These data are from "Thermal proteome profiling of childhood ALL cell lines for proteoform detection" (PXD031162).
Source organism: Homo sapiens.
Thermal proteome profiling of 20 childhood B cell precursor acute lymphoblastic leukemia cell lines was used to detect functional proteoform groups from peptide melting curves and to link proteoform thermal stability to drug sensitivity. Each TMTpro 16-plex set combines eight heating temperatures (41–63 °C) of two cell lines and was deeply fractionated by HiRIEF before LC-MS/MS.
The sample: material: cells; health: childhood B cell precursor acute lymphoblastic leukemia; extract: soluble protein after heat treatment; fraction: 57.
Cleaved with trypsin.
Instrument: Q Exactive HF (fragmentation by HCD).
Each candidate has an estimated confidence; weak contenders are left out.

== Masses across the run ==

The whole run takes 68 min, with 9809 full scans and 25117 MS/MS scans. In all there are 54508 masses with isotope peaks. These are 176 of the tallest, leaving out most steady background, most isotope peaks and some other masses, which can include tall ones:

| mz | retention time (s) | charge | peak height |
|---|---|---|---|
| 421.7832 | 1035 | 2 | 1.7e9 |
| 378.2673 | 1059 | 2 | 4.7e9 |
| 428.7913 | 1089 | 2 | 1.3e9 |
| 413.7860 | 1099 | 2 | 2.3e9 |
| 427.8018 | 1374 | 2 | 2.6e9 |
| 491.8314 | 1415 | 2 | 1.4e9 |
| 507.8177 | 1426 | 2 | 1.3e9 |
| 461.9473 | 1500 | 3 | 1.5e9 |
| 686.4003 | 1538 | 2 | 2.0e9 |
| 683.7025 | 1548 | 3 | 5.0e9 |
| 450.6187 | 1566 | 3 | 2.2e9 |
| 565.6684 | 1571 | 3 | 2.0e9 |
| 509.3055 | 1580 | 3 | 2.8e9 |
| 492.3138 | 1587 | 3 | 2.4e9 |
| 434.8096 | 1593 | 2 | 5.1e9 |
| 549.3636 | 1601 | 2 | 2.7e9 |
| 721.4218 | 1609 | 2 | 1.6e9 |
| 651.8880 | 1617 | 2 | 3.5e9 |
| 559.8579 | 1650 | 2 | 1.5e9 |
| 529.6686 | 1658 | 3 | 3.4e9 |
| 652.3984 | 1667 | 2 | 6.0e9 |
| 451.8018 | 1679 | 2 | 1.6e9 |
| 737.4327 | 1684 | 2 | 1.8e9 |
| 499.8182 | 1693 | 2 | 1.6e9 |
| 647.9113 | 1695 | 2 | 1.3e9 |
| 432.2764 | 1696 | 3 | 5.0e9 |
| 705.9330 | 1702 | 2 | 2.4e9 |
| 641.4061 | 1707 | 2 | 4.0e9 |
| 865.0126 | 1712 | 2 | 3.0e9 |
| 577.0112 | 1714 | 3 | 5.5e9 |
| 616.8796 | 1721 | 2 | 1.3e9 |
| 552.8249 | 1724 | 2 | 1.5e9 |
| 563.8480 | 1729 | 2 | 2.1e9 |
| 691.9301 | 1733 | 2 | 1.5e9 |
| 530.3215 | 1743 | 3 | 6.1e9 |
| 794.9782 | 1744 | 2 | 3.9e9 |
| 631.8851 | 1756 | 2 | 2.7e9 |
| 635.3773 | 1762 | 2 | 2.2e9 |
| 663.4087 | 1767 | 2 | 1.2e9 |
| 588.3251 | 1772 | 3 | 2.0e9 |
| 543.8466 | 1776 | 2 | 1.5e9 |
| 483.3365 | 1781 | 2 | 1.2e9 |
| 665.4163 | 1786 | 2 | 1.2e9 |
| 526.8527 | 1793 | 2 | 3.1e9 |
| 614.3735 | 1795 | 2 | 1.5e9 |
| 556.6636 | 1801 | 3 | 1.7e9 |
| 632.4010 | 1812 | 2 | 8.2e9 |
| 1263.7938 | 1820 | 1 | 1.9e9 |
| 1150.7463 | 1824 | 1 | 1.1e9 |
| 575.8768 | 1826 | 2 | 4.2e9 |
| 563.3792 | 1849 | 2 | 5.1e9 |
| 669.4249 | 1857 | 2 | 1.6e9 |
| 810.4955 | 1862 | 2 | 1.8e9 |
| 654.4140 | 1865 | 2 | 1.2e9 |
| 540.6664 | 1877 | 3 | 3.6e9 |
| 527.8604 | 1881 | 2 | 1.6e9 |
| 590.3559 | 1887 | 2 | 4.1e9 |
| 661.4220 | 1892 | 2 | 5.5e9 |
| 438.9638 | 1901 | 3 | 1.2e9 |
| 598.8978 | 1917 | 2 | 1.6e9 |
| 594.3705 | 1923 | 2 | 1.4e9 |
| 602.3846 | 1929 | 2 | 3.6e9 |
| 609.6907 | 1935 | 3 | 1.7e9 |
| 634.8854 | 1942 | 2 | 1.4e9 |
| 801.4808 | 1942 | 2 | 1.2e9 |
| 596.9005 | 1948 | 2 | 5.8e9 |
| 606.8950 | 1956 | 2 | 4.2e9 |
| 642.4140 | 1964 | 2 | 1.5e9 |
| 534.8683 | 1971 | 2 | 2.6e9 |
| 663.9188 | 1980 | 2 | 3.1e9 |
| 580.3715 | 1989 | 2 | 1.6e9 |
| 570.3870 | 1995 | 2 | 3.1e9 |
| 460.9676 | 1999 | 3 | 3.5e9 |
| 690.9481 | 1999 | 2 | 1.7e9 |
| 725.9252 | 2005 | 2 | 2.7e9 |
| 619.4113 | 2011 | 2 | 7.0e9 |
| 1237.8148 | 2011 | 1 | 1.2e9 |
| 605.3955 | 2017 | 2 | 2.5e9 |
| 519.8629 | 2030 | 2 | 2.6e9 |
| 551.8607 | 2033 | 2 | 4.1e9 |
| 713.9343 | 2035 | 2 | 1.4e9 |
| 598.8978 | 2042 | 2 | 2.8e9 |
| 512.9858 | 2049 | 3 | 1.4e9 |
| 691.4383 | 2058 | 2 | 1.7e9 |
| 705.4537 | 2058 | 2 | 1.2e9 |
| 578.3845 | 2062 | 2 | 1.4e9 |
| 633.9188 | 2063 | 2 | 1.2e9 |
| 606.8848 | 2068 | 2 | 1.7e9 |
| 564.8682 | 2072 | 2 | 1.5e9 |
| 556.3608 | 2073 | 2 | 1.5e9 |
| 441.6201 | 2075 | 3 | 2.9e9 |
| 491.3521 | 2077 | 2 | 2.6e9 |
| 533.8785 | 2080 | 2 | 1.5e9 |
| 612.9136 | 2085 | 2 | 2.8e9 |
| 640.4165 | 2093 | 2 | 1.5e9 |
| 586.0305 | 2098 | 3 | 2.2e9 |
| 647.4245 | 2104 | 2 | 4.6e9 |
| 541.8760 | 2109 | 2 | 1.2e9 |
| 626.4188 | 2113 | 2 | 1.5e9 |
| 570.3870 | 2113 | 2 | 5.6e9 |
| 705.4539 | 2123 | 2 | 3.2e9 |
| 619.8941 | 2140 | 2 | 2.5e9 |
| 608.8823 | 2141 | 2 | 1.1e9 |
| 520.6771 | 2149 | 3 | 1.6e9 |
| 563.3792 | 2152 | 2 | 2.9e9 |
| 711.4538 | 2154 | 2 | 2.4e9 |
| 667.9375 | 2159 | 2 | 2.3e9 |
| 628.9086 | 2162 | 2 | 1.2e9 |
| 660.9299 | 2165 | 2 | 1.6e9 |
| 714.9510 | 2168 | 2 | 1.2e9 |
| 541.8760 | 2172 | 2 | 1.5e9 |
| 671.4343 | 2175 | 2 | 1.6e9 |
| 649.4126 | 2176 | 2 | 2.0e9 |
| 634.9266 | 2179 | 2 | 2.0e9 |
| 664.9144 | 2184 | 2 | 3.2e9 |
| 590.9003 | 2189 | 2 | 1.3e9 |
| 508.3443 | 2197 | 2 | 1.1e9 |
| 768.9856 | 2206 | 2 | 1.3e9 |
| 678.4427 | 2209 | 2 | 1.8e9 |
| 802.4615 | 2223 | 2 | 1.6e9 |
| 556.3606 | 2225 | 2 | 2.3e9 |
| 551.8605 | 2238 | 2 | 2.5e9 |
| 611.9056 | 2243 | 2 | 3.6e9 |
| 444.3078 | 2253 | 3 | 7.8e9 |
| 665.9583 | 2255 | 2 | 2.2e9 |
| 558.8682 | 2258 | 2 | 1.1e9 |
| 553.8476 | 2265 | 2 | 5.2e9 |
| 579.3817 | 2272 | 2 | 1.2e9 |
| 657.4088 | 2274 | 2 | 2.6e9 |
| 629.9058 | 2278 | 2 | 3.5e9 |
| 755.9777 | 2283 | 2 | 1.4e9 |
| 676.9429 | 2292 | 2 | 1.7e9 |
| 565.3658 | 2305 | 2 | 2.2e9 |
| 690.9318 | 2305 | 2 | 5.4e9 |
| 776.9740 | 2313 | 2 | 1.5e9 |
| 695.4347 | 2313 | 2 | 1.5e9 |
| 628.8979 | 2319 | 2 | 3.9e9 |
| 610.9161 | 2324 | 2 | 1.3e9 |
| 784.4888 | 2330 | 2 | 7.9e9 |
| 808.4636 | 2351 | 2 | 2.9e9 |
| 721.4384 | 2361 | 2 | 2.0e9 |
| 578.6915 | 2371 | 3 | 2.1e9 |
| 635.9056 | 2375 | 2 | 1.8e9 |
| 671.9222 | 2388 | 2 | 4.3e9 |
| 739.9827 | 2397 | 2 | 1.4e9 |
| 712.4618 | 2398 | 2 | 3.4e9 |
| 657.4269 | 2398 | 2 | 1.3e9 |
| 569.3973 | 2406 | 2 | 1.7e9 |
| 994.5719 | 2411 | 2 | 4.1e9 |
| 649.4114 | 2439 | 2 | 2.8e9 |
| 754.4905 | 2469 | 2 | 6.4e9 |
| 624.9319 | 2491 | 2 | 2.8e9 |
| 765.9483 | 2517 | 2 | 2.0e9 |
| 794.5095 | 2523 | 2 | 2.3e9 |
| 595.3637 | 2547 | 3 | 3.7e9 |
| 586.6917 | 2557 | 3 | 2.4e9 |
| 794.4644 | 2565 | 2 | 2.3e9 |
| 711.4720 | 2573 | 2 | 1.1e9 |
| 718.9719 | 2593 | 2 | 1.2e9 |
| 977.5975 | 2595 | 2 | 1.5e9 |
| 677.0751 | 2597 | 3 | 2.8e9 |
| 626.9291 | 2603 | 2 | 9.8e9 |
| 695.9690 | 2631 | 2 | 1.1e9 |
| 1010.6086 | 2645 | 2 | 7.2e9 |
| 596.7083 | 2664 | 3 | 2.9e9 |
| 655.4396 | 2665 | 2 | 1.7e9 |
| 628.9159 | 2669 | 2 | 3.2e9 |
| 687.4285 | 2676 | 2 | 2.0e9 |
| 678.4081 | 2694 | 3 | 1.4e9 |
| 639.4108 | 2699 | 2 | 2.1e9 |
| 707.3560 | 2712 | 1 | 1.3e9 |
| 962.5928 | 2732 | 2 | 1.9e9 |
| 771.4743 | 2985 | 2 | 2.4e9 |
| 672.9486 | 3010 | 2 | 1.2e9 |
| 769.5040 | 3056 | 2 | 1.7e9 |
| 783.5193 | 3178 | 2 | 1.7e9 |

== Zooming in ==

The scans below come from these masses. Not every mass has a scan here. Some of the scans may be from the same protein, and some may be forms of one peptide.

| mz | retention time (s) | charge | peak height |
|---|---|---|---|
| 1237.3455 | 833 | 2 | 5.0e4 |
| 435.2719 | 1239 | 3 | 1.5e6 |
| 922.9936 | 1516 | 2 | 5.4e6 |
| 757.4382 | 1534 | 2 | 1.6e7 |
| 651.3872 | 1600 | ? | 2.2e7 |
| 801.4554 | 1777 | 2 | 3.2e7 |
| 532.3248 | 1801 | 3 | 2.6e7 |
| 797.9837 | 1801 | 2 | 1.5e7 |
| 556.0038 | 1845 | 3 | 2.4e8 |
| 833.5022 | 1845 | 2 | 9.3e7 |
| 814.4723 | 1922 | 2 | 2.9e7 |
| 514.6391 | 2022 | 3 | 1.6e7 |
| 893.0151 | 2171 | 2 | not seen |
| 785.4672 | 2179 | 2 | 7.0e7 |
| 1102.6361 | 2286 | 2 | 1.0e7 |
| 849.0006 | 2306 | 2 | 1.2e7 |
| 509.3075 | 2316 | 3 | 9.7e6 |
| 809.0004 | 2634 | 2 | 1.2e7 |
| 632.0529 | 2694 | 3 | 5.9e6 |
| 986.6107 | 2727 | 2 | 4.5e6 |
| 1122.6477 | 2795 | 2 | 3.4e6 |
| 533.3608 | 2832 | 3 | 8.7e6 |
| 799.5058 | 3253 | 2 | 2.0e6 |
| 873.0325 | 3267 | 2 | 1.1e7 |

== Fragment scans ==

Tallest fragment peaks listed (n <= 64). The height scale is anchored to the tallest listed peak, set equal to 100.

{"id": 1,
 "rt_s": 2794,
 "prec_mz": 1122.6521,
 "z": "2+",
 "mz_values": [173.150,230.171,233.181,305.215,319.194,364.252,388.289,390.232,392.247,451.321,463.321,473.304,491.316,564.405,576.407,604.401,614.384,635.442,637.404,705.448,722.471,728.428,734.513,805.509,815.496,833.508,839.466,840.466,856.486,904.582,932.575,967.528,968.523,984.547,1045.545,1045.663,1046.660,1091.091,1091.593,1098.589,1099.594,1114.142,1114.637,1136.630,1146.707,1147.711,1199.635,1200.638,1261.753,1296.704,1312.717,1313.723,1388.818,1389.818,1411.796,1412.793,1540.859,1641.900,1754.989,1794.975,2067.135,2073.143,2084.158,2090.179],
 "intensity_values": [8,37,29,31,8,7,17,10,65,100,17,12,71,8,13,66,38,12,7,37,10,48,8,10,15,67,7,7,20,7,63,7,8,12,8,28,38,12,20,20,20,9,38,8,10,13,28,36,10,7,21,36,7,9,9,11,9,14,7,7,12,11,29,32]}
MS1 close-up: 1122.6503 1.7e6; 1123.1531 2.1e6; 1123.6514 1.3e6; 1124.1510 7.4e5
Top candidate: (tmtpro)-SVLTQVLTNQQNYK(tmtpro)
Probability correct: 99%
Peak labels: 305.22 = whole tag, 364.25 = a1, 392.25 = b1, 451.32 = y1, 463.32 = a2, 473.30 = b2-H2O, 491.32 = b2, 576.41 = a3, 604.40 = b3, 614.38 = y2, 705.45 = b4, 728.43 = y3, 805.51 = a5, 815.50 = b5-H2O, 833.51 = b5, 839.47 = y4-NH3, 840.47 = y4-NH3 isotope, 856.49 = y4, 904.58 = a6, 932.58 = b6, 984.55 = y5, 1045.66 = b7, 1098.59 = y6, 1099.59 = y6 isotope, 1114.14 = precursor-NH3++, 1146.71 = b8, 1147.71 = b8 isotope, 1199.64 = y7, 1200.64 = y7 isotope, 1312.72 = y8, 1388.82 = b10, 1389.82 = b10 isotope, 1411.80 = y9, 1412.79 = y9 isotope

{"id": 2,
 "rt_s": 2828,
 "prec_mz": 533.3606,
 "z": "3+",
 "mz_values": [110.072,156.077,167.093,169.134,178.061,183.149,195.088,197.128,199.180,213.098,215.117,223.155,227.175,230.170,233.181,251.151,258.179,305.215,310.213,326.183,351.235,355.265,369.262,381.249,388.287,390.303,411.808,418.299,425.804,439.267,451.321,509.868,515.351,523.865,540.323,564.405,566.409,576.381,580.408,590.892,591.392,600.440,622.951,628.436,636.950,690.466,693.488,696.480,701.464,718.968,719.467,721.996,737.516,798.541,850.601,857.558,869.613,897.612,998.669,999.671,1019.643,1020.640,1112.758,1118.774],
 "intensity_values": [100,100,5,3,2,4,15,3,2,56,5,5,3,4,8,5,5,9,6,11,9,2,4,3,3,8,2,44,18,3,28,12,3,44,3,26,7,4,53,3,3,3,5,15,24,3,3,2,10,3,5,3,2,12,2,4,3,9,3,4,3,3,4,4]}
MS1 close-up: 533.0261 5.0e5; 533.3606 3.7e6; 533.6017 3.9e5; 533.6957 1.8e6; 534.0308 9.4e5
Top candidate: (tmtpro)-IPILGVHLK(tmtpro)
Probability correct: 99%
Peak labels: 110.07 = imm. H, 305.22 = whole tag, 351.24 = y3++, 381.25 = internal PILG, 390.30 = a1, 418.30 = b1, 451.32 = y1, 515.35 = b2, 564.41 = y2, 590.89 = y8++, 591.39 = y8++ isotope, 600.44 = a3, 628.44 = b3, 701.46 = y3, 798.54 = b5, 857.56 = y5, 869.61 = a6, 897.61 = b6

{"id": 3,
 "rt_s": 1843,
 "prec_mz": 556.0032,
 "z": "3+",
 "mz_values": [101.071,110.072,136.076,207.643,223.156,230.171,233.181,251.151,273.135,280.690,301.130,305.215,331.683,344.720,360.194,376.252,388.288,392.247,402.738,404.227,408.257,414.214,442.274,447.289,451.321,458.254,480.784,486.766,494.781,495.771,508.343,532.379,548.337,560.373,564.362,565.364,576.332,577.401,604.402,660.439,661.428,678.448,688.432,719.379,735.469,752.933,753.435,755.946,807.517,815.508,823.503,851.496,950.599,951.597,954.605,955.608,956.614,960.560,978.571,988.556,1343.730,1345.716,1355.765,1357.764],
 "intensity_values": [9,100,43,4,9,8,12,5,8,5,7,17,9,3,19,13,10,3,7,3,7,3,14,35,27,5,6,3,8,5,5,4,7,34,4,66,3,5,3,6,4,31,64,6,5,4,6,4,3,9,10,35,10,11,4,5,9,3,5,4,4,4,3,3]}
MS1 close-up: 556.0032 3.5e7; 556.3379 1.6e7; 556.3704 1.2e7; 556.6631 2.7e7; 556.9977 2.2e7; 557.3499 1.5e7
Top candidate: (tmtpro)-AALQYHINK(tmtpro)
Probability correct: 99%
Peak labels: 101.07 = imm. Q, 110.07 = imm. H, 136.08 = imm. Y, 223.16 = internal HI-CO, 251.15 = internal HI, 273.14 = internal YH-CO, 301.13 = internal YH, 305.22 = whole tag, 376.25 = b1, 408.26 = y4++, 414.21 = internal YHI, 447.29 = b2, 451.32 = y1, 494.78 = b6++, 532.38 = a3, 548.34 = y2-NH3, 560.37 = b3, 565.36 = y2, 660.44 = y3-H2O, 661.43 = y3-NH3, 678.45 = y3, 688.43 = b4, 815.51 = y4, 823.50 = a5, 851.50 = b5, 960.56 = a6, 978.57 = y5, 988.56 = b6

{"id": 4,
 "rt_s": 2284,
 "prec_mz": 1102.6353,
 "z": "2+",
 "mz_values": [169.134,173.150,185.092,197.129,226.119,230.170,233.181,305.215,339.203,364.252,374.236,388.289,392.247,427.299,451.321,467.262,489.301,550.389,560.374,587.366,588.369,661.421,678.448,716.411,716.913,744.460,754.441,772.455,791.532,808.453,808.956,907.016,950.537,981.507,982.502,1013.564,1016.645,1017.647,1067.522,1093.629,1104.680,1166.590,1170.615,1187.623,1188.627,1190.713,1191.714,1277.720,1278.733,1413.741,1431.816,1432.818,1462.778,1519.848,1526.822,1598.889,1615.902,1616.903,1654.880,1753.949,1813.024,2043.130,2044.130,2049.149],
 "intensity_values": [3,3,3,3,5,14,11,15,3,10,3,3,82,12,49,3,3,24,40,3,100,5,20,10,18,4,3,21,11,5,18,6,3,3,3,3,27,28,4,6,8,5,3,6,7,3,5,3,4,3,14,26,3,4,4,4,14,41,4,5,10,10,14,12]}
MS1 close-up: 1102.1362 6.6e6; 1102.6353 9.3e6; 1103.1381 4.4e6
Top candidate: (tmtpro)-SPVPSPGSSSPQLQVK(tmtpro) as its M+1 isotope
Probability correct: 99%
Peak labels: 169.13 = internal PV-CO, 185.09 = internal PS, 197.13 = internal PV, 226.12 = internal PQ, 305.22 = whole tag, 339.20 = internal PQL, 364.25 = a1, 392.25 = b1, 451.32 = y1, 467.26 = internal PQLQ, 489.30 = b2, 550.39 = y2, 560.37 = a3, 588.37 = b3, 661.42 = y3-NH3, 678.45 = y3, 716.41 = y11++, 716.91 = y11++ isotope, 744.46 = a5, 754.44 = b5-H2O, 772.46 = b5, 791.53 = y4, 808.45 = y13++, 808.96 = y13++ isotope, 1013.56 = b8, 1016.65 = y6, 1017.65 = y6 isotope, 1093.63 = precursor-NH3++, 1187.62 = b10, 1188.63 = b10 isotope, 1190.71 = y8, 1191.71 = y8 isotope, 1431.82 = y11, 1432.82 = y11 isotope, 1615.90 = y13, 1616.90 = y13 isotope

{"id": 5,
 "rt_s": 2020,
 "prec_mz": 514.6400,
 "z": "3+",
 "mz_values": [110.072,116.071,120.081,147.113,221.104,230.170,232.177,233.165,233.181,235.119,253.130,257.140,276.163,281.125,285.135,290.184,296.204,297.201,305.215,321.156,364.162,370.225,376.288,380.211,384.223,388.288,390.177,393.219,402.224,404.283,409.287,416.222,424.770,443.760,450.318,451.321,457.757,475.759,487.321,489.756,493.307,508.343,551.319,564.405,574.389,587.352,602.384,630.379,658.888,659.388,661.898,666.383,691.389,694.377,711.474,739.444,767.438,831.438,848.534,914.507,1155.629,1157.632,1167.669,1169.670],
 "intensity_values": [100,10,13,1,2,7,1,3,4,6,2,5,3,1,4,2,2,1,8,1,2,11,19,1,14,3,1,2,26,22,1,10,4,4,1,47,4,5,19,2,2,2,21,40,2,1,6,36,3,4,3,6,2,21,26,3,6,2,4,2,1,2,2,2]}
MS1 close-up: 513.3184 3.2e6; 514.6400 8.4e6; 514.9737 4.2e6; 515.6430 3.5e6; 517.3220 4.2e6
Top candidate: (tmtpro)-VM(ox)E(me)HFIK(tmtpro)
Probability correct: 90%
Peak labels: 110.07 = imm. H, 120.08 = imm. F, 253.13 = internal E(me)H-CO, 257.14 = internal HF-CO, 281.13 = internal E(me)H, 285.14 = internal HF, 305.22 = whole tag, 376.29 = a1, 380.21 = y6+++, 404.28 = b1, 416.22 = b4++, 424.77 = y4++, 451.32 = y1, 487.32 = b2-CH4SO, 489.76 = b5++, 493.31 = precursor-CH4SO+++, 551.32 = b2, 564.41 = y2, 630.38 = b3-CH4SO, 666.38 = a3, 694.38 = b3, 711.47 = y3, 767.44 = b4-CH4SO, 831.44 = b4, 848.53 = y4, 914.51 = b5-CH4SO

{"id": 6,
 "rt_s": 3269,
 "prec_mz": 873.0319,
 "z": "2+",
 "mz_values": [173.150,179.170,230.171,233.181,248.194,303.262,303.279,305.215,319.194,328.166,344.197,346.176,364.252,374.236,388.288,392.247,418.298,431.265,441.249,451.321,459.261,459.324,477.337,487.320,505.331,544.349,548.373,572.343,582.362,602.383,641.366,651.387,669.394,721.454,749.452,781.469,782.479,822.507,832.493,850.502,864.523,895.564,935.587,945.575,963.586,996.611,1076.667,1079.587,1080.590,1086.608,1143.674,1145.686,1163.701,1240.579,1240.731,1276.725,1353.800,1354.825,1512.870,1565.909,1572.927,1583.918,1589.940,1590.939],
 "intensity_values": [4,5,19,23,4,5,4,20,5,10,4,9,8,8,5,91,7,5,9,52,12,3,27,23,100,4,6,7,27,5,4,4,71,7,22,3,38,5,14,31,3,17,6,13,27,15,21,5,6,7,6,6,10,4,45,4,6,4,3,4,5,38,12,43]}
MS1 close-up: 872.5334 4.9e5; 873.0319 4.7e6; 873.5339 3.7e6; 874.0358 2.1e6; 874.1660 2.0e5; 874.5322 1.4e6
Top candidate: (tmtpro)-SLPFTIISMK(tmtpro)
Probability correct: 99%
Peak labels: 305.22 = whole tag, 328.17 = internal PFT-H2O, 346.18 = internal PFT, 364.25 = a1, 392.25 = b1, 451.32 = y1, 459.26 = internal LPFT, 477.34 = a2, 487.32 = b2-H2O, 505.33 = b2, 572.34 = y7++, 582.36 = y2, 602.38 = b3, 651.39 = y3-H2O, 669.39 = y3, 721.45 = a4, 749.45 = b4, 782.48 = y4, 822.51 = a5, 832.49 = b5-H2O, 850.50 = b5, 864.52 = precursor-NH3++, 895.56 = y5, 935.59 = a6, 945.58 = b6-H2O, 963.59 = b6, 996.61 = y6, 1076.67 = b7, 1143.67 = y7, 1145.69 = b8-H2O, 1163.70 = b8, 1240.73 = y8, 1276.73 = b9-H2O

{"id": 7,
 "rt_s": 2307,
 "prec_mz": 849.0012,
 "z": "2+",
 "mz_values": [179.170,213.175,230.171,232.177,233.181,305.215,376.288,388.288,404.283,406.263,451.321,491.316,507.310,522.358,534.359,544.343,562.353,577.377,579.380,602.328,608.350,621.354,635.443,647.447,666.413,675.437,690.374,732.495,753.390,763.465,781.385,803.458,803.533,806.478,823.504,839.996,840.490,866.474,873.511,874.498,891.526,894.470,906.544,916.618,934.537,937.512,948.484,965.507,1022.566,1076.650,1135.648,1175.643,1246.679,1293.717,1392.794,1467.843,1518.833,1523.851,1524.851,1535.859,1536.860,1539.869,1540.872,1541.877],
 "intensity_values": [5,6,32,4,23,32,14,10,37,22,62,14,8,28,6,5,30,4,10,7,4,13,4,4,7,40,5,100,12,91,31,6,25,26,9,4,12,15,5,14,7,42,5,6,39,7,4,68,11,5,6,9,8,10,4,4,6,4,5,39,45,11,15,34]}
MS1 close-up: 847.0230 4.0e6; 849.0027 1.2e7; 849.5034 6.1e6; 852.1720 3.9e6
Top candidate: (tmtpro)-VSALMQPSQK(tmtpro)
Probability correct: 99%
Peak labels: 305.22 = whole tag, 376.29 = a1, 404.28 = b1, 451.32 = y1, 491.32 = b2, 534.36 = a3, 544.34 = b3-H2O, 562.35 = b3, 579.38 = y2, 647.45 = a4, 666.41 = y3, 675.44 = b4, 763.47 = y4, 806.48 = b5, 840.00 = precursor-H2O++, 840.49 = precursor-NH3++, 873.51 = y5-H2O, 874.50 = y5-NH3, 891.53 = y5, 906.54 = a6, 934.54 = b6, 1022.57 = y6, 1135.65 = y7, 1246.68 = b9, 1293.72 = y9

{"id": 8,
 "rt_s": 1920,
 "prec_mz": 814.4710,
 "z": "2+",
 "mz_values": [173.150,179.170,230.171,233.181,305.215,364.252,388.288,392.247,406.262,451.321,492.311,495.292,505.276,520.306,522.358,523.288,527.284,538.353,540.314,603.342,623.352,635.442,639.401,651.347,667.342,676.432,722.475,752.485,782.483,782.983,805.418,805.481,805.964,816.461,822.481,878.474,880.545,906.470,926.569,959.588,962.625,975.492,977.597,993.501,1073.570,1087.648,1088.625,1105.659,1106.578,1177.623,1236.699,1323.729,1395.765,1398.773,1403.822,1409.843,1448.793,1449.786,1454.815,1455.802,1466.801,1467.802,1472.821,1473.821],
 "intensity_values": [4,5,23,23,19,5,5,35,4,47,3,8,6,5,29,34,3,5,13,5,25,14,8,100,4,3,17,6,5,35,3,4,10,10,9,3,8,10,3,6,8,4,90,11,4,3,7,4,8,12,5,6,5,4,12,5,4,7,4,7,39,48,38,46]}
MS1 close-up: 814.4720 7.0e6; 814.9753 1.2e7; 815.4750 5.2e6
Top candidate: (tmtpro)-SMQPGTSLAK(tmtpro)
Probability correct: 99%
Peak labels: 305.22 = whole tag, 364.25 = a1, 392.25 = b1, 451.32 = y1, 495.29 = a2, 505.28 = b2-H2O, 522.36 = y2, 523.29 = b2, 527.28 = internal PGTSLA, 623.35 = a3, 635.44 = y3, 651.35 = b3, 722.48 = y4, 805.42 = b5, 805.96 = precursor-NH3++, 878.47 = a6, 880.55 = y6, 906.47 = b6, 959.59 = y7-H2O, 975.49 = b7-H2O, 977.60 = y7, 993.50 = b7, 1087.65 = y8-H2O, 1088.63 = y8-NH3, 1105.66 = y8, 1106.58 = b8, 1177.62 = b9, 1236.70 = y9

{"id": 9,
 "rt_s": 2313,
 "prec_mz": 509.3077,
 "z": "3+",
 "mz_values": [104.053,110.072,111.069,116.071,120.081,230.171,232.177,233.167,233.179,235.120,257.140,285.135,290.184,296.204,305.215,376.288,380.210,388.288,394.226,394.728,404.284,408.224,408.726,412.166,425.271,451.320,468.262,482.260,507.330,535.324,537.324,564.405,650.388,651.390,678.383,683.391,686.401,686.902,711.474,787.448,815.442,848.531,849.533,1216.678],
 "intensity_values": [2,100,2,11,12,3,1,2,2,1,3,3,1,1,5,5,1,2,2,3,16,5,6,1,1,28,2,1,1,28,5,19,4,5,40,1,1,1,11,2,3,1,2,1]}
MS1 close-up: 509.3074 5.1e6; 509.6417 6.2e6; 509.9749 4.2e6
Against scan 5, the neutral mass is about 16.00 Da lighter. Recurring here: scan 5's b1, y1, y2, y3 and y4. Moved by the same mass, divided by the ion's charge: scan 5's b2 to 535.32, b3 to 678.38, b4 to 815.44, b4++ to 408.22.
Top candidate: (tmtpro)-VME(me)HFIK(tmtpro)
Probability correct: 90%
Peak labels: 104.05 = imm. M, 110.07 = imm. H, 120.08 = imm. F, 257.14 = internal HF-CO, 285.14 = internal HF, 305.22 = whole tag, 376.29 = a1, 404.28 = b1, 408.22 = b4++, 412.17 = internal ME(me)H, 451.32 = y1, 507.33 = a2, 535.32 = b2, 564.41 = y2, 650.39 = a3, 678.38 = b3, 711.47 = y3, 787.45 = a4, 815.44 = b4, 848.53 = y4

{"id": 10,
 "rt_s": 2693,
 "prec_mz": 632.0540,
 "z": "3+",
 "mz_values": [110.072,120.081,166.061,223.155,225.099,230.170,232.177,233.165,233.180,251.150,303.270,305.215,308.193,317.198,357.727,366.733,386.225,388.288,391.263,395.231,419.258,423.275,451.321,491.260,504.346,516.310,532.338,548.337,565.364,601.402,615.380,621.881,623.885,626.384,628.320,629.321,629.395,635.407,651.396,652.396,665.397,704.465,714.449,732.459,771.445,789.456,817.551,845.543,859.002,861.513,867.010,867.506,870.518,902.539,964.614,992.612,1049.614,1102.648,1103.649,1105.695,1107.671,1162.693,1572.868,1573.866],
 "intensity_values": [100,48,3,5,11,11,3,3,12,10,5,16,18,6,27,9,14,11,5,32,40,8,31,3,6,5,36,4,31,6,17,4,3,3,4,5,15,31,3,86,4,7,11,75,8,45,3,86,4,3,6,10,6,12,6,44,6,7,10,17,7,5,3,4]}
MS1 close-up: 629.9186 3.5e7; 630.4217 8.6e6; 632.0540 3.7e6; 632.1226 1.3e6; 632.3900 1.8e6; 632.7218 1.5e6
Top candidate: (tmtpro)-NITVLFLHSNK(tmtpro)
Probability correct: 99%
Peak labels: 110.07 = imm. H, 120.08 = imm. F, 223.16 = internal LH-CO, 225.10 = internal HS, 251.15 = internal LH, 305.22 = whole tag, 386.23 = y4-H2O++, 391.26 = a1, 395.23 = y4++, 419.26 = b1, 451.32 = y1, 504.35 = a2, 532.34 = b2, 548.34 = y2-NH3, 565.36 = y2, 615.38 = b3-H2O, 621.88 = b8++, 652.40 = y3, 665.40 = b9++, 704.47 = a4, 714.45 = b4-H2O, 732.46 = b4, 771.45 = y4-H2O, 789.46 = y4, 817.55 = a5, 845.54 = b5, 902.54 = y5, 964.61 = a6, 992.61 = b6, 1049.61 = y6, 1105.70 = b7, 1162.69 = y7

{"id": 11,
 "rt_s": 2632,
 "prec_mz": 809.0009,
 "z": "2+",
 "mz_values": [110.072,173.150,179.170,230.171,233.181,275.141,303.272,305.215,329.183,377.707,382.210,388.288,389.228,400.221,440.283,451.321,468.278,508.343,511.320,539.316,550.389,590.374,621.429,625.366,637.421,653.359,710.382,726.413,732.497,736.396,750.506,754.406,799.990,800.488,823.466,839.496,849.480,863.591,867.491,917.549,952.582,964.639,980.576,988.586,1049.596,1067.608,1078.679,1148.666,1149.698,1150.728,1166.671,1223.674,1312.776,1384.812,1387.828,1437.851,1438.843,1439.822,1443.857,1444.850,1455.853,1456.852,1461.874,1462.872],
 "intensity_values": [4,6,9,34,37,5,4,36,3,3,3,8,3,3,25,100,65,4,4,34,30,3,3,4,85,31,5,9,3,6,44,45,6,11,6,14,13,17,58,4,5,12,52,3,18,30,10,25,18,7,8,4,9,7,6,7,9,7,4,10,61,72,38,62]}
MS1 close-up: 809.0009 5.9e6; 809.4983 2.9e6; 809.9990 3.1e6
Top candidate: (tmtpro)-YANTLLSVK(tmtpro)
Probability correct: 99%
Peak labels: 305.22 = whole tag, 329.18 = internal NTL, 400.22 = internal ANTL, 440.28 = a1, 451.32 = y1, 468.28 = b1, 511.32 = a2, 539.32 = b2, 550.39 = y2, 625.37 = a3, 637.42 = y3, 653.36 = b3, 726.41 = a4, 732.50 = y4-H2O, 736.40 = b4-H2O, 750.51 = y4, 754.41 = b4, 799.99 = precursor-H2O++, 800.49 = precursor-NH3++, 839.50 = a5, 849.48 = b5-H2O, 863.59 = y5, 867.49 = b5, 952.58 = a6, 964.64 = y6, 980.58 = b6, 1049.60 = b7-H2O, 1067.61 = b7, 1078.68 = y7, 1148.67 = b8-H2O, 1166.67 = b8

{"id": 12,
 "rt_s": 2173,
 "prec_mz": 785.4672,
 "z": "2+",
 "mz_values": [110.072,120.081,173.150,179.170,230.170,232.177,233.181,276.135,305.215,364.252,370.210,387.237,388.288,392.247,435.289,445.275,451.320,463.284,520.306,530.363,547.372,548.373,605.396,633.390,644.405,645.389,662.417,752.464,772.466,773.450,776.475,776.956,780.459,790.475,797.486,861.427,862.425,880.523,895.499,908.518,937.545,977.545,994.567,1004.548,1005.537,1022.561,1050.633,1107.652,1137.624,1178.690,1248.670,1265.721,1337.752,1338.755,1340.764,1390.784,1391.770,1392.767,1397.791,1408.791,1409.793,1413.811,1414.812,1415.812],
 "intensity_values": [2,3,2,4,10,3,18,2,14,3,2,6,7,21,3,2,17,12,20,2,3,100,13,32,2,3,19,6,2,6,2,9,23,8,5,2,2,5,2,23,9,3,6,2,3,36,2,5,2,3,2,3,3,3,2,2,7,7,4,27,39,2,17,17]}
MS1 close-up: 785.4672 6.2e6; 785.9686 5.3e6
Top candidate: (tmtpro)-SAGLFQNPK(tmtpro)
Probability correct: 99%
Peak labels: 120.08 = imm. F, 276.14 = internal FQ, 305.22 = whole tag, 364.25 = a1, 392.25 = b1, 435.29 = a2, 445.28 = b2-H2O, 451.32 = y1, 463.28 = b2, 520.31 = b3, 530.36 = y2-H2O, 548.37 = y2, 605.40 = a4, 633.39 = b4, 644.41 = y3-H2O, 645.39 = y3-NH3, 662.42 = y3, 752.46 = a5, 772.47 = y4-H2O, 773.45 = y4-NH3, 776.96 = precursor-NH3++, 780.46 = b5, 790.48 = y4, 880.52 = a6, 908.52 = b6, 937.55 = y5, 994.57 = a7, 1004.55 = b7-H2O, 1005.54 = b7-NH3, 1022.56 = b7, 1050.63 = y6, 1107.65 = y7, 1178.69 = y8

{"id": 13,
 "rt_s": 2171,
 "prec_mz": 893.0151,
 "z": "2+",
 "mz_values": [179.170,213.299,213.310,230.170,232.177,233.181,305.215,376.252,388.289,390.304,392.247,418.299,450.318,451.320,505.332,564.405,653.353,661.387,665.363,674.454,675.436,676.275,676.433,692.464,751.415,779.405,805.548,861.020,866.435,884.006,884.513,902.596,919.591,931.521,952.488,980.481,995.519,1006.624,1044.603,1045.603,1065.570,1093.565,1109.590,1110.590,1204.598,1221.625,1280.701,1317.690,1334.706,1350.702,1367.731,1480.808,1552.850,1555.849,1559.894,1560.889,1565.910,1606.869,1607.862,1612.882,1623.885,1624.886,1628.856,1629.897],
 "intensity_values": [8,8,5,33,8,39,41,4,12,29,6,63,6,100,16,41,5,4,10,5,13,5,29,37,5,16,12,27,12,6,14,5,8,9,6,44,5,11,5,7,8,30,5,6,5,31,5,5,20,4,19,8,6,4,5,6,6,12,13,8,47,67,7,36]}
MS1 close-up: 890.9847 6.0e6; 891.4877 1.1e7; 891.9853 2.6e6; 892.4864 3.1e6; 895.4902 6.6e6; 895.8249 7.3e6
Top candidate: (tmtpro)-ISC(cam)NSNIQIK(tmtpro)
Probability correct: 99%
Peak labels: 305.22 = whole tag, 390.30 = a1, 418.30 = b1, 451.32 = y1, 505.33 = b2, 564.41 = y2, 665.36 = b3, 674.45 = y3-H2O, 675.44 = y3-NH3, 692.46 = y3, 751.42 = a4, 779.41 = b4, 805.55 = y4, 866.44 = b5, 884.01 = precursor-H2O++, 919.59 = y5, 952.49 = a6, 980.48 = b6, 1006.62 = y6, 1065.57 = a7, 1093.57 = b7, 1204.60 = b8-NH3, 1221.63 = b8, 1280.70 = y8, 1317.69 = b9-NH3, 1334.71 = b9, 1350.70 = y9-NH3, 1367.73 = y9

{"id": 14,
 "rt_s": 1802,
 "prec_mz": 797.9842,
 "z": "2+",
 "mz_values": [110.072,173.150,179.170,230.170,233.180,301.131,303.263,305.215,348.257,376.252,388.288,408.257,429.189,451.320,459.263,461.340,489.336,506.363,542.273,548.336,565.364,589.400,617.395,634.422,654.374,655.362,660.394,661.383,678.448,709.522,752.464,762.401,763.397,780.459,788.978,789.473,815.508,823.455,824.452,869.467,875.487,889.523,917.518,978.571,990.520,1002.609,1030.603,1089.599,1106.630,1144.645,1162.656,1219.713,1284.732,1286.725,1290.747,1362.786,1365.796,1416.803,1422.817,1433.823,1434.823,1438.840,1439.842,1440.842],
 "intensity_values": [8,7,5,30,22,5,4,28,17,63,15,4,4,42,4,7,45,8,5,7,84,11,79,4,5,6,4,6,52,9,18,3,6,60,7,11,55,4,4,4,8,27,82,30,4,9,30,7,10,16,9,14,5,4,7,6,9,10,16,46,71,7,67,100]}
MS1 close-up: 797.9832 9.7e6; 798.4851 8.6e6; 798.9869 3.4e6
Compared with scan 3, the neutral mass is about 71.03 Da lighter. Recurring here: that scan's b1, y1, y2, y3, y4, y4++ and y5. Shifted by that mass, divided by the ion's charge: scan 3's b3 to 489.34 (b2 here), b4 to 617.40 (b3 here), b5 to 780.46 (b4 here), b6 to 917.52 (b5 here), b6++ to 459.26 (b5++ here).
Top candidate: (tmtpro)-ALQYHINK(tmtpro)
Probability correct: 99%
Peak labels: 110.07 = imm. H, 301.13 = internal YH, 305.22 = whole tag, 348.26 = a1, 376.25 = b1, 408.26 = y4++, 429.19 = internal QYH, 451.32 = y1, 459.26 = b5++, 461.34 = a2, 489.34 = b2, 542.27 = internal LQYH, 548.34 = y2-NH3, 565.36 = y2, 589.40 = a3, 617.40 = b3, 678.45 = y3, 752.46 = a4, 780.46 = b4, 788.98 = precursor-H2O++, 789.47 = precursor-NH3++, 815.51 = y4, 889.52 = a5, 917.52 = b5, 978.57 = y5, 1002.61 = a6, 1030.60 = b6, 1089.60 = y6-NH3, 1106.63 = y6, 1144.65 = b7, 1219.71 = y7

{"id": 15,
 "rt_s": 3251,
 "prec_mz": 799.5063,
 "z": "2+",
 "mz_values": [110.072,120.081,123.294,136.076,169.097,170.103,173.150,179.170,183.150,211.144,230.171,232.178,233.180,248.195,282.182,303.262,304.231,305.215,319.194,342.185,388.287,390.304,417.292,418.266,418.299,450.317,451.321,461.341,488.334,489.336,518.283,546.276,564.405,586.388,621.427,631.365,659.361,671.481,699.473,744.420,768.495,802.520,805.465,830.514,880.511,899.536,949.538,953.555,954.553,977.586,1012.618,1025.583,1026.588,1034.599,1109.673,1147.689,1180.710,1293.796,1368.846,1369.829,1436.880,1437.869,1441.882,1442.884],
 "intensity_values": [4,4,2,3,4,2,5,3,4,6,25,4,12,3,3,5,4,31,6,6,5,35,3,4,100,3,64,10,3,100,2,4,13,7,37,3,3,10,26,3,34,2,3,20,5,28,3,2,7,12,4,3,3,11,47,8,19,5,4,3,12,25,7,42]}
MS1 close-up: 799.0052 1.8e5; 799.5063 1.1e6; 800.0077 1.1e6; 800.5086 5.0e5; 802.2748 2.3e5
Top candidate: (tmtpro)-LAPIMFGIK(tmtpro)
Probability correct: 99%
Peak labels: 120.08 = imm. F, 169.10 = internal AP, 183.15 = internal PI-CO, 211.14 = internal PI, 282.18 = internal API, 305.22 = whole tag, 342.19 = internal PIM, 390.30 = a1, 418.30 = b1, 451.32 = y1, 461.34 = a2, 489.34 = b2, 546.28 = internal PIMFG, 564.41 = y2, 586.39 = b3, 621.43 = y3, 659.36 = internal PIMFGI, 671.48 = a4, 699.47 = b4, 768.50 = y4, 802.52 = a5, 830.51 = b5, 899.54 = y5, 977.59 = b6, 1012.62 = y6, 1034.60 = b7, 1109.67 = y7, 1147.69 = b8, 1180.71 = y8

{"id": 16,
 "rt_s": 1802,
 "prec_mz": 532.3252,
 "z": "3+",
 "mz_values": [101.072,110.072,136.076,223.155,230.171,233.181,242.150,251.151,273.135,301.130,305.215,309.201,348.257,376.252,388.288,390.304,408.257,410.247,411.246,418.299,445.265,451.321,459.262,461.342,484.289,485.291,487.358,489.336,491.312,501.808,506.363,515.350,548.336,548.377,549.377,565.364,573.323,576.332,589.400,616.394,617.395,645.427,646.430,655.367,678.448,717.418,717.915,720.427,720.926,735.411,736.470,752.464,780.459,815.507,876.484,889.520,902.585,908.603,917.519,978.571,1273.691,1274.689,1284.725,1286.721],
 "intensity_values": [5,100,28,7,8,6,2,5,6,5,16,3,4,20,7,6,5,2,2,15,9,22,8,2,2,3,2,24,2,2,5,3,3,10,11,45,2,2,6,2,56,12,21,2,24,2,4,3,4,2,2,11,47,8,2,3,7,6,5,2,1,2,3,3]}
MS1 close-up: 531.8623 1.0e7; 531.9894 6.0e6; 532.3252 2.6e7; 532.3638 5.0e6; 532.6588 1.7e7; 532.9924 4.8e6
The same neutral mass as scan 14, in a different charge state and at about the same time. Shared peaks include scan 14's b5, b5++, y1, y2, y3, y4, y4++ and y5.
Top candidate: (tmtpro)-ALQYHINK(tmtpro)
Probability correct: 99%
Peak labels: 101.07 = imm. Q, 110.07 = imm. H, 136.08 = imm. Y, 223.16 = internal HI-CO, 242.15 = internal LQ, 251.15 = internal HI, 273.14 = internal YH-CO, 301.13 = internal YH, 305.22 = whole tag, 348.26 = a1, 376.25 = b1, 408.26 = y4++, 451.32 = y1, 459.26 = b5++, 461.34 = a2, 489.34 = b2, 548.34 = y2-NH3, 565.36 = y2, 589.40 = a3, 617.40 = b3, 678.45 = y3, 752.46 = a4, 780.46 = b4, 815.51 = y4, 889.52 = a5, 917.52 = b5, 978.57 = y5

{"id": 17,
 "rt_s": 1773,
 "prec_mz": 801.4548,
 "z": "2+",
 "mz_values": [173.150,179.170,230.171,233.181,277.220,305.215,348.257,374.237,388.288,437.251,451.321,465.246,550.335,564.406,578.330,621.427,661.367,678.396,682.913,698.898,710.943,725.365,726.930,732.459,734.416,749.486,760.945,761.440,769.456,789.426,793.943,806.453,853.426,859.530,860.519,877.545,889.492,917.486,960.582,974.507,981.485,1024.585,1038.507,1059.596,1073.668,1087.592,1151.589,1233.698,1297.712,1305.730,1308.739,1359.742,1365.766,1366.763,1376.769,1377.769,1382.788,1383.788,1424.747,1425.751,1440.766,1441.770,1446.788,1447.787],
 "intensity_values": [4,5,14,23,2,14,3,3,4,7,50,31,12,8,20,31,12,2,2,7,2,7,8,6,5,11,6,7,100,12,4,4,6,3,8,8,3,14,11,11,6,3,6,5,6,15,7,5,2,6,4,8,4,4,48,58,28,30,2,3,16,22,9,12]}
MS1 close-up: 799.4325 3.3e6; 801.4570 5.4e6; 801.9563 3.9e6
Top candidate: (tmtpro)-C(cam)LM(ox)QQGIK(tmtpro)
Probability correct: 99%
Peak labels: 305.22 = whole tag, 437.25 = a1, 451.32 = y1, 465.25 = b1, 550.34 = a2, 564.41 = y2, 578.33 = b2, 621.43 = y3, 661.37 = b3-CH4SO, 725.37 = b3, 732.46 = y4-NH3, 749.49 = y4, 769.46 = precursor-CH4SO++, 789.43 = b4-CH4SO, 853.43 = b4, 860.52 = y5-NH3, 877.55 = y5, 917.49 = b5-CH4SO, 960.58 = y6-CH4SO, 974.51 = b6-CH4SO, 981.49 = b5, 1024.59 = y6, 1038.51 = b6, 1073.67 = y7-CH4SO, 1087.59 = b7-CH4SO, 1151.59 = b7

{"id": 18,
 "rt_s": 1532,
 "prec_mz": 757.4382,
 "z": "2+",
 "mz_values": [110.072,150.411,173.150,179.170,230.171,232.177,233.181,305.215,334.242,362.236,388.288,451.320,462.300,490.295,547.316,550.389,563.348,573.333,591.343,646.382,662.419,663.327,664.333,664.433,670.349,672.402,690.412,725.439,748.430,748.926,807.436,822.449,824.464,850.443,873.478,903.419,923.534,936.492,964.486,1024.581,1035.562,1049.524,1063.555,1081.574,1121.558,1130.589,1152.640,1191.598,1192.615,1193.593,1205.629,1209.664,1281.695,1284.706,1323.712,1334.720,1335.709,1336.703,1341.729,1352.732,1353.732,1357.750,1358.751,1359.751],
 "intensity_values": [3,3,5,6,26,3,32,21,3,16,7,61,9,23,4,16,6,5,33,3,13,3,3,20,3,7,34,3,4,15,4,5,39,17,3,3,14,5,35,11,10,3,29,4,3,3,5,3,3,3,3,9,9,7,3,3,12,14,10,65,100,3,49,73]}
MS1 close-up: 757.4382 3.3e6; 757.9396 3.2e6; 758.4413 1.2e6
Top candidate: (tmtpro)-GQTVC(cam)NVK(tmtpro)
Probability correct: 99%
Peak labels: 305.22 = whole tag, 334.24 = a1, 362.24 = b1, 451.32 = y1, 462.30 = a2, 490.30 = b2, 550.39 = y2, 563.35 = a3, 573.33 = b3-H2O, 591.34 = b3, 662.42 = a4, 664.43 = y3, 672.40 = b4-H2O, 690.41 = b4, 748.43 = precursor-H2O++, 748.93 = precursor-NH3++, 807.44 = y4-NH3, 822.45 = a5, 824.46 = y4, 850.44 = b5, 923.53 = y5, 936.49 = a6, 964.49 = b6, 1024.58 = y6, 1035.56 = a7, 1063.56 = b7, 1152.64 = y7

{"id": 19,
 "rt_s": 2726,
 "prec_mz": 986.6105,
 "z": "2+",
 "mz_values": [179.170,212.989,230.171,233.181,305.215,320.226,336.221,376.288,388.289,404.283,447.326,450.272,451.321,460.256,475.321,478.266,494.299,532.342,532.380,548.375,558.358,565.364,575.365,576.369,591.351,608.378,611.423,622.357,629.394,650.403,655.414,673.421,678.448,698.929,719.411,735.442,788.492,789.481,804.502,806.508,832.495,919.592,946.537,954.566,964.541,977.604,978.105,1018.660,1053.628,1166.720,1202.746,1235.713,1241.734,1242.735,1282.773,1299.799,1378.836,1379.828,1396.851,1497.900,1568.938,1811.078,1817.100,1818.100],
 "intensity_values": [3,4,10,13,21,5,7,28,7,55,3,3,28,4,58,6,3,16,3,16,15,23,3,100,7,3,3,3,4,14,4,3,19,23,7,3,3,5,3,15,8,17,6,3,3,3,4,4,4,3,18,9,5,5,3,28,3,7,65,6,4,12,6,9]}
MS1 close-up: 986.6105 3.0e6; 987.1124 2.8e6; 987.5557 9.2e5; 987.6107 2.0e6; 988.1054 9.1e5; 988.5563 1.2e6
Top candidate: (tmtpro)-VATPPPSVLQLNK(tmtpro)
Probability correct: 99%
Peak labels: 305.22 = whole tag, 376.29 = a1, 404.28 = b1, 447.33 = a2, 451.32 = y1, 475.32 = b2, 478.27 = internal PPPSV, 494.30 = internal PPSVL, 548.38 = a3, 558.36 = b3-H2O, 565.36 = y2, 576.37 = b3, 591.35 = internal PPPSVL, 622.36 = internal PPSVLQ, 650.40 = y9++, 655.41 = b4-H2O, 673.42 = b4, 678.45 = y3, 698.93 = y10++, 788.49 = y4-H2O, 789.48 = y4-NH3, 806.51 = y4, 919.59 = y5, 954.57 = b7, 977.60 = precursor-H2O++, 978.11 = precursor-NH3++, 1018.66 = y6, 1053.63 = b8, 1166.72 = b9, 1202.75 = y8, 1282.77 = y9-NH3, 1299.80 = y9, 1378.84 = y10-H2O, 1379.83 = y10-NH3, 1396.85 = y10, 1497.90 = y11, 1568.94 = y12

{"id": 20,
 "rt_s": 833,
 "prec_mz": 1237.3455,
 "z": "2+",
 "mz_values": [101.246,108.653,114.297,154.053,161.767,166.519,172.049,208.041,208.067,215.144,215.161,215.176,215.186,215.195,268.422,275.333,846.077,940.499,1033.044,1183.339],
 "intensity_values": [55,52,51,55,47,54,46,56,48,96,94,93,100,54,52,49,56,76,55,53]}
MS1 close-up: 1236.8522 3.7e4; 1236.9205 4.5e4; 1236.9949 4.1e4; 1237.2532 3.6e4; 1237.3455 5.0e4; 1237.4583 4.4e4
Top candidate: unassigned

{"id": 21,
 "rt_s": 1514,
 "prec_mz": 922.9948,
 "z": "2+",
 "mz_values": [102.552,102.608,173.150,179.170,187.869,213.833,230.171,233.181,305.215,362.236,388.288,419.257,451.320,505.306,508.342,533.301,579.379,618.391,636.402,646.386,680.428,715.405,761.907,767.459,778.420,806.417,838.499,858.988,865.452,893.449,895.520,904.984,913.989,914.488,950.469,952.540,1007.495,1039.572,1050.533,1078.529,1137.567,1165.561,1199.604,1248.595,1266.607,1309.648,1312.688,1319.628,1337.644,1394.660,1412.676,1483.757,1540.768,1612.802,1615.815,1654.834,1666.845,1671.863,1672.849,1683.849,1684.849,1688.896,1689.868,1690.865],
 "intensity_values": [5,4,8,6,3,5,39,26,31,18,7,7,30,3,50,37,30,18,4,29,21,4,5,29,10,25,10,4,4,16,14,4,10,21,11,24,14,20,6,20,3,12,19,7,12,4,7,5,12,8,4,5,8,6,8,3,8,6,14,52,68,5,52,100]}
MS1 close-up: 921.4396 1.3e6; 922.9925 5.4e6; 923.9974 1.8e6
Top candidate: (tmtpro)-GGNLC(cam)SGGASTAGK(tmtpro)
Probability correct: 99%
Peak labels: 305.22 = whole tag, 362.24 = b1, 419.26 = b2, 451.32 = y1, 505.31 = a3, 508.34 = y2, 533.30 = b3, 579.38 = y3, 618.39 = a4, 646.39 = b4, 680.43 = y4, 767.46 = y5, 778.42 = a5, 806.42 = b5, 838.50 = y6, 865.45 = a6, 893.45 = b6, 895.52 = y7, 913.99 = precursor-H2O++, 914.49 = precursor-NH3++, 950.47 = b7, 952.54 = y8, 1007.50 = b8, 1039.57 = y9, 1050.53 = a9, 1078.53 = b9, 1137.57 = a10, 1165.56 = b10, 1199.60 = y10, 1248.60 = b11-H2O, 1266.61 = b11, 1309.65 = a12, 1312.69 = y11, 1319.63 = b12-H2O, 1337.64 = b12, 1394.66 = b13, 1483.76 = y13

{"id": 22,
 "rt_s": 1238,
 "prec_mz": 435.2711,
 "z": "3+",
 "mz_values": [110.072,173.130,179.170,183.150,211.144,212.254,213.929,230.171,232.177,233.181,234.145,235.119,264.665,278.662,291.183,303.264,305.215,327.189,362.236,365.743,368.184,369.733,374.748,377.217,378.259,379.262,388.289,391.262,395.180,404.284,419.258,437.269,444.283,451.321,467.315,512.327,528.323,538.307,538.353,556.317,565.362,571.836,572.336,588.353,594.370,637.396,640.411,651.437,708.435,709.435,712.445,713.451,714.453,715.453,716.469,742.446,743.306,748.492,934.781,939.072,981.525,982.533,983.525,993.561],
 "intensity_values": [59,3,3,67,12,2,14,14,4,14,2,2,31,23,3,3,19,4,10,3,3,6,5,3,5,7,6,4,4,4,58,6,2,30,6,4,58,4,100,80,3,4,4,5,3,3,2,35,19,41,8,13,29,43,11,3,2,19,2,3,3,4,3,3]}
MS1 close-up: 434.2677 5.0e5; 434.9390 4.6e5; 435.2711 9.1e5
Top candidate: (tmtpro)-GGHPLSK(tmtpro)
Probability correct: 98%
Peak labels: 110.07 = imm. H, 183.15 = internal PL-CO, 211.14 = internal PL, 235.12 = internal HP, 278.66 = b3++, 305.22 = whole tag, 327.19 = b4++, 362.24 = b1, 365.74 = y4-H2O++, 374.75 = y4++, 391.26 = a2, 419.26 = b2, 451.32 = y1, 528.32 = a3, 538.31 = b3-H2O, 538.35 = y2, 556.32 = b3, 651.44 = y3, 748.49 = y4

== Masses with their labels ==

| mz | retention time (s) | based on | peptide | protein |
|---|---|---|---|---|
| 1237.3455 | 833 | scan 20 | no label | - |
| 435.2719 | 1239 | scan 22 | (tmtpro)-GGHPLSK(tmtpro) | CCS |
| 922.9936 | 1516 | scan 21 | (tmtpro)-GGNLC(cam)SGGASTAGK(tmtpro) | UBR3 |
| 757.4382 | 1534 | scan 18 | (tmtpro)-GQTVC(cam)NVK(tmtpro) | NUP205 |
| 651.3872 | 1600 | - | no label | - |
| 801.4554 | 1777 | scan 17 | (tmtpro)-C(cam)LM(ox)QQGIK(tmtpro) | FERMT3 |
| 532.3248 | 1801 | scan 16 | (tmtpro)-ALQYHINK(tmtpro) | FERMT3 (or a close relative) |
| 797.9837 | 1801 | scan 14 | (tmtpro)-ALQYHINK(tmtpro) | FERMT3 (or a close relative) |
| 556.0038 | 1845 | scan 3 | (tmtpro)-AALQYHINK(tmtpro) | FERMT3 (or a close relative) |
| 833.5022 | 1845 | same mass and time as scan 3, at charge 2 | (tmtpro)-AALQYHINK(tmtpro) | FERMT3 (or a close relative) |
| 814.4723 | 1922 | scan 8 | (tmtpro)-SMQPGTSLAK(tmtpro) | TRMT10C |
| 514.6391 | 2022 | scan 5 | (tmtpro)-VM(ox)E(me)HFIK(tmtpro) | HSPA5 |
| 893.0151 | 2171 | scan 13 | (tmtpro)-ISC(cam)NSNIQIK(tmtpro) | NUP205 |
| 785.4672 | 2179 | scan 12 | (tmtpro)-SAGLFQNPK(tmtpro) | CCS |
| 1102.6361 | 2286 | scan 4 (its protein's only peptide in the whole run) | (tmtpro)-SPVPSPGSSSPQLQVK(tmtpro) as its M+1 isotope | MICALL1 (rests on one peptide) |
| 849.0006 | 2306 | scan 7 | (tmtpro)-VSALMQPSQK(tmtpro) | TNS3 |
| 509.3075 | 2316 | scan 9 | (tmtpro)-VME(me)HFIK(tmtpro) | HSPA5 |
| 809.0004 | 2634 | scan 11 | (tmtpro)-YANTLLSVK(tmtpro) | IQGAP2 |
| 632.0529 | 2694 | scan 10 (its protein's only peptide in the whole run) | (tmtpro)-NITVLFLHSNK(tmtpro) | ERBIN (rests on one peptide) |
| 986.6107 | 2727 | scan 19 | (tmtpro)-VATPPPSVLQLNK(tmtpro) | TNS3 |
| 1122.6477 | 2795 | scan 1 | (tmtpro)-SVLTQVLTNQQNYK(tmtpro) | UBR3 |
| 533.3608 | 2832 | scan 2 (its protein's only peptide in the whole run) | (tmtpro)-IPILGVHLK(tmtpro) | RASGRP1 (or a close relative) (rests on one peptide) |
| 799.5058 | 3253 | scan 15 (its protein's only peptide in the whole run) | (tmtpro)-LAPIMFGIK(tmtpro) | GNE (rests on one peptide) |
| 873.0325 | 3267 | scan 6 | (tmtpro)-SLPFTIISMK(tmtpro) | DNTT |

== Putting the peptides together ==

- Scans 1 and 21: 2 peptides of E3 ubiquitin-protein ligase UBR3 (UBR3, Q6ZT12). These scans cover residues 264-277 and 1467-1480 of its 1888 residues.
- Scans 3, 14, 16 and 17: 3 peptides of Fermitin family homolog 3 (FERMT3, Q86UX7). These scans cover residues 235-242 and 295-303 of its 667 residues. 2 of the peptides could also come from a close relative.
- Scans 7 and 19: 2 peptides of Tensin-3 (TNS3, Q68CZ2). These scans cover residues 148-157 and 1212-1224 of its 1445 residues.
- Scans 12 and 22: 2 peptides of Copper chaperone for superoxide dismutase (CCS, O14618). These scans cover residues 210-216 and 233-241 of its 274 residues.
- Scans 13 and 18: 2 peptides of Nuclear pore complex protein Nup205 (NUP205, Q92621). These scans cover residues 923-932 and 1223-1230 of its 2012 residues.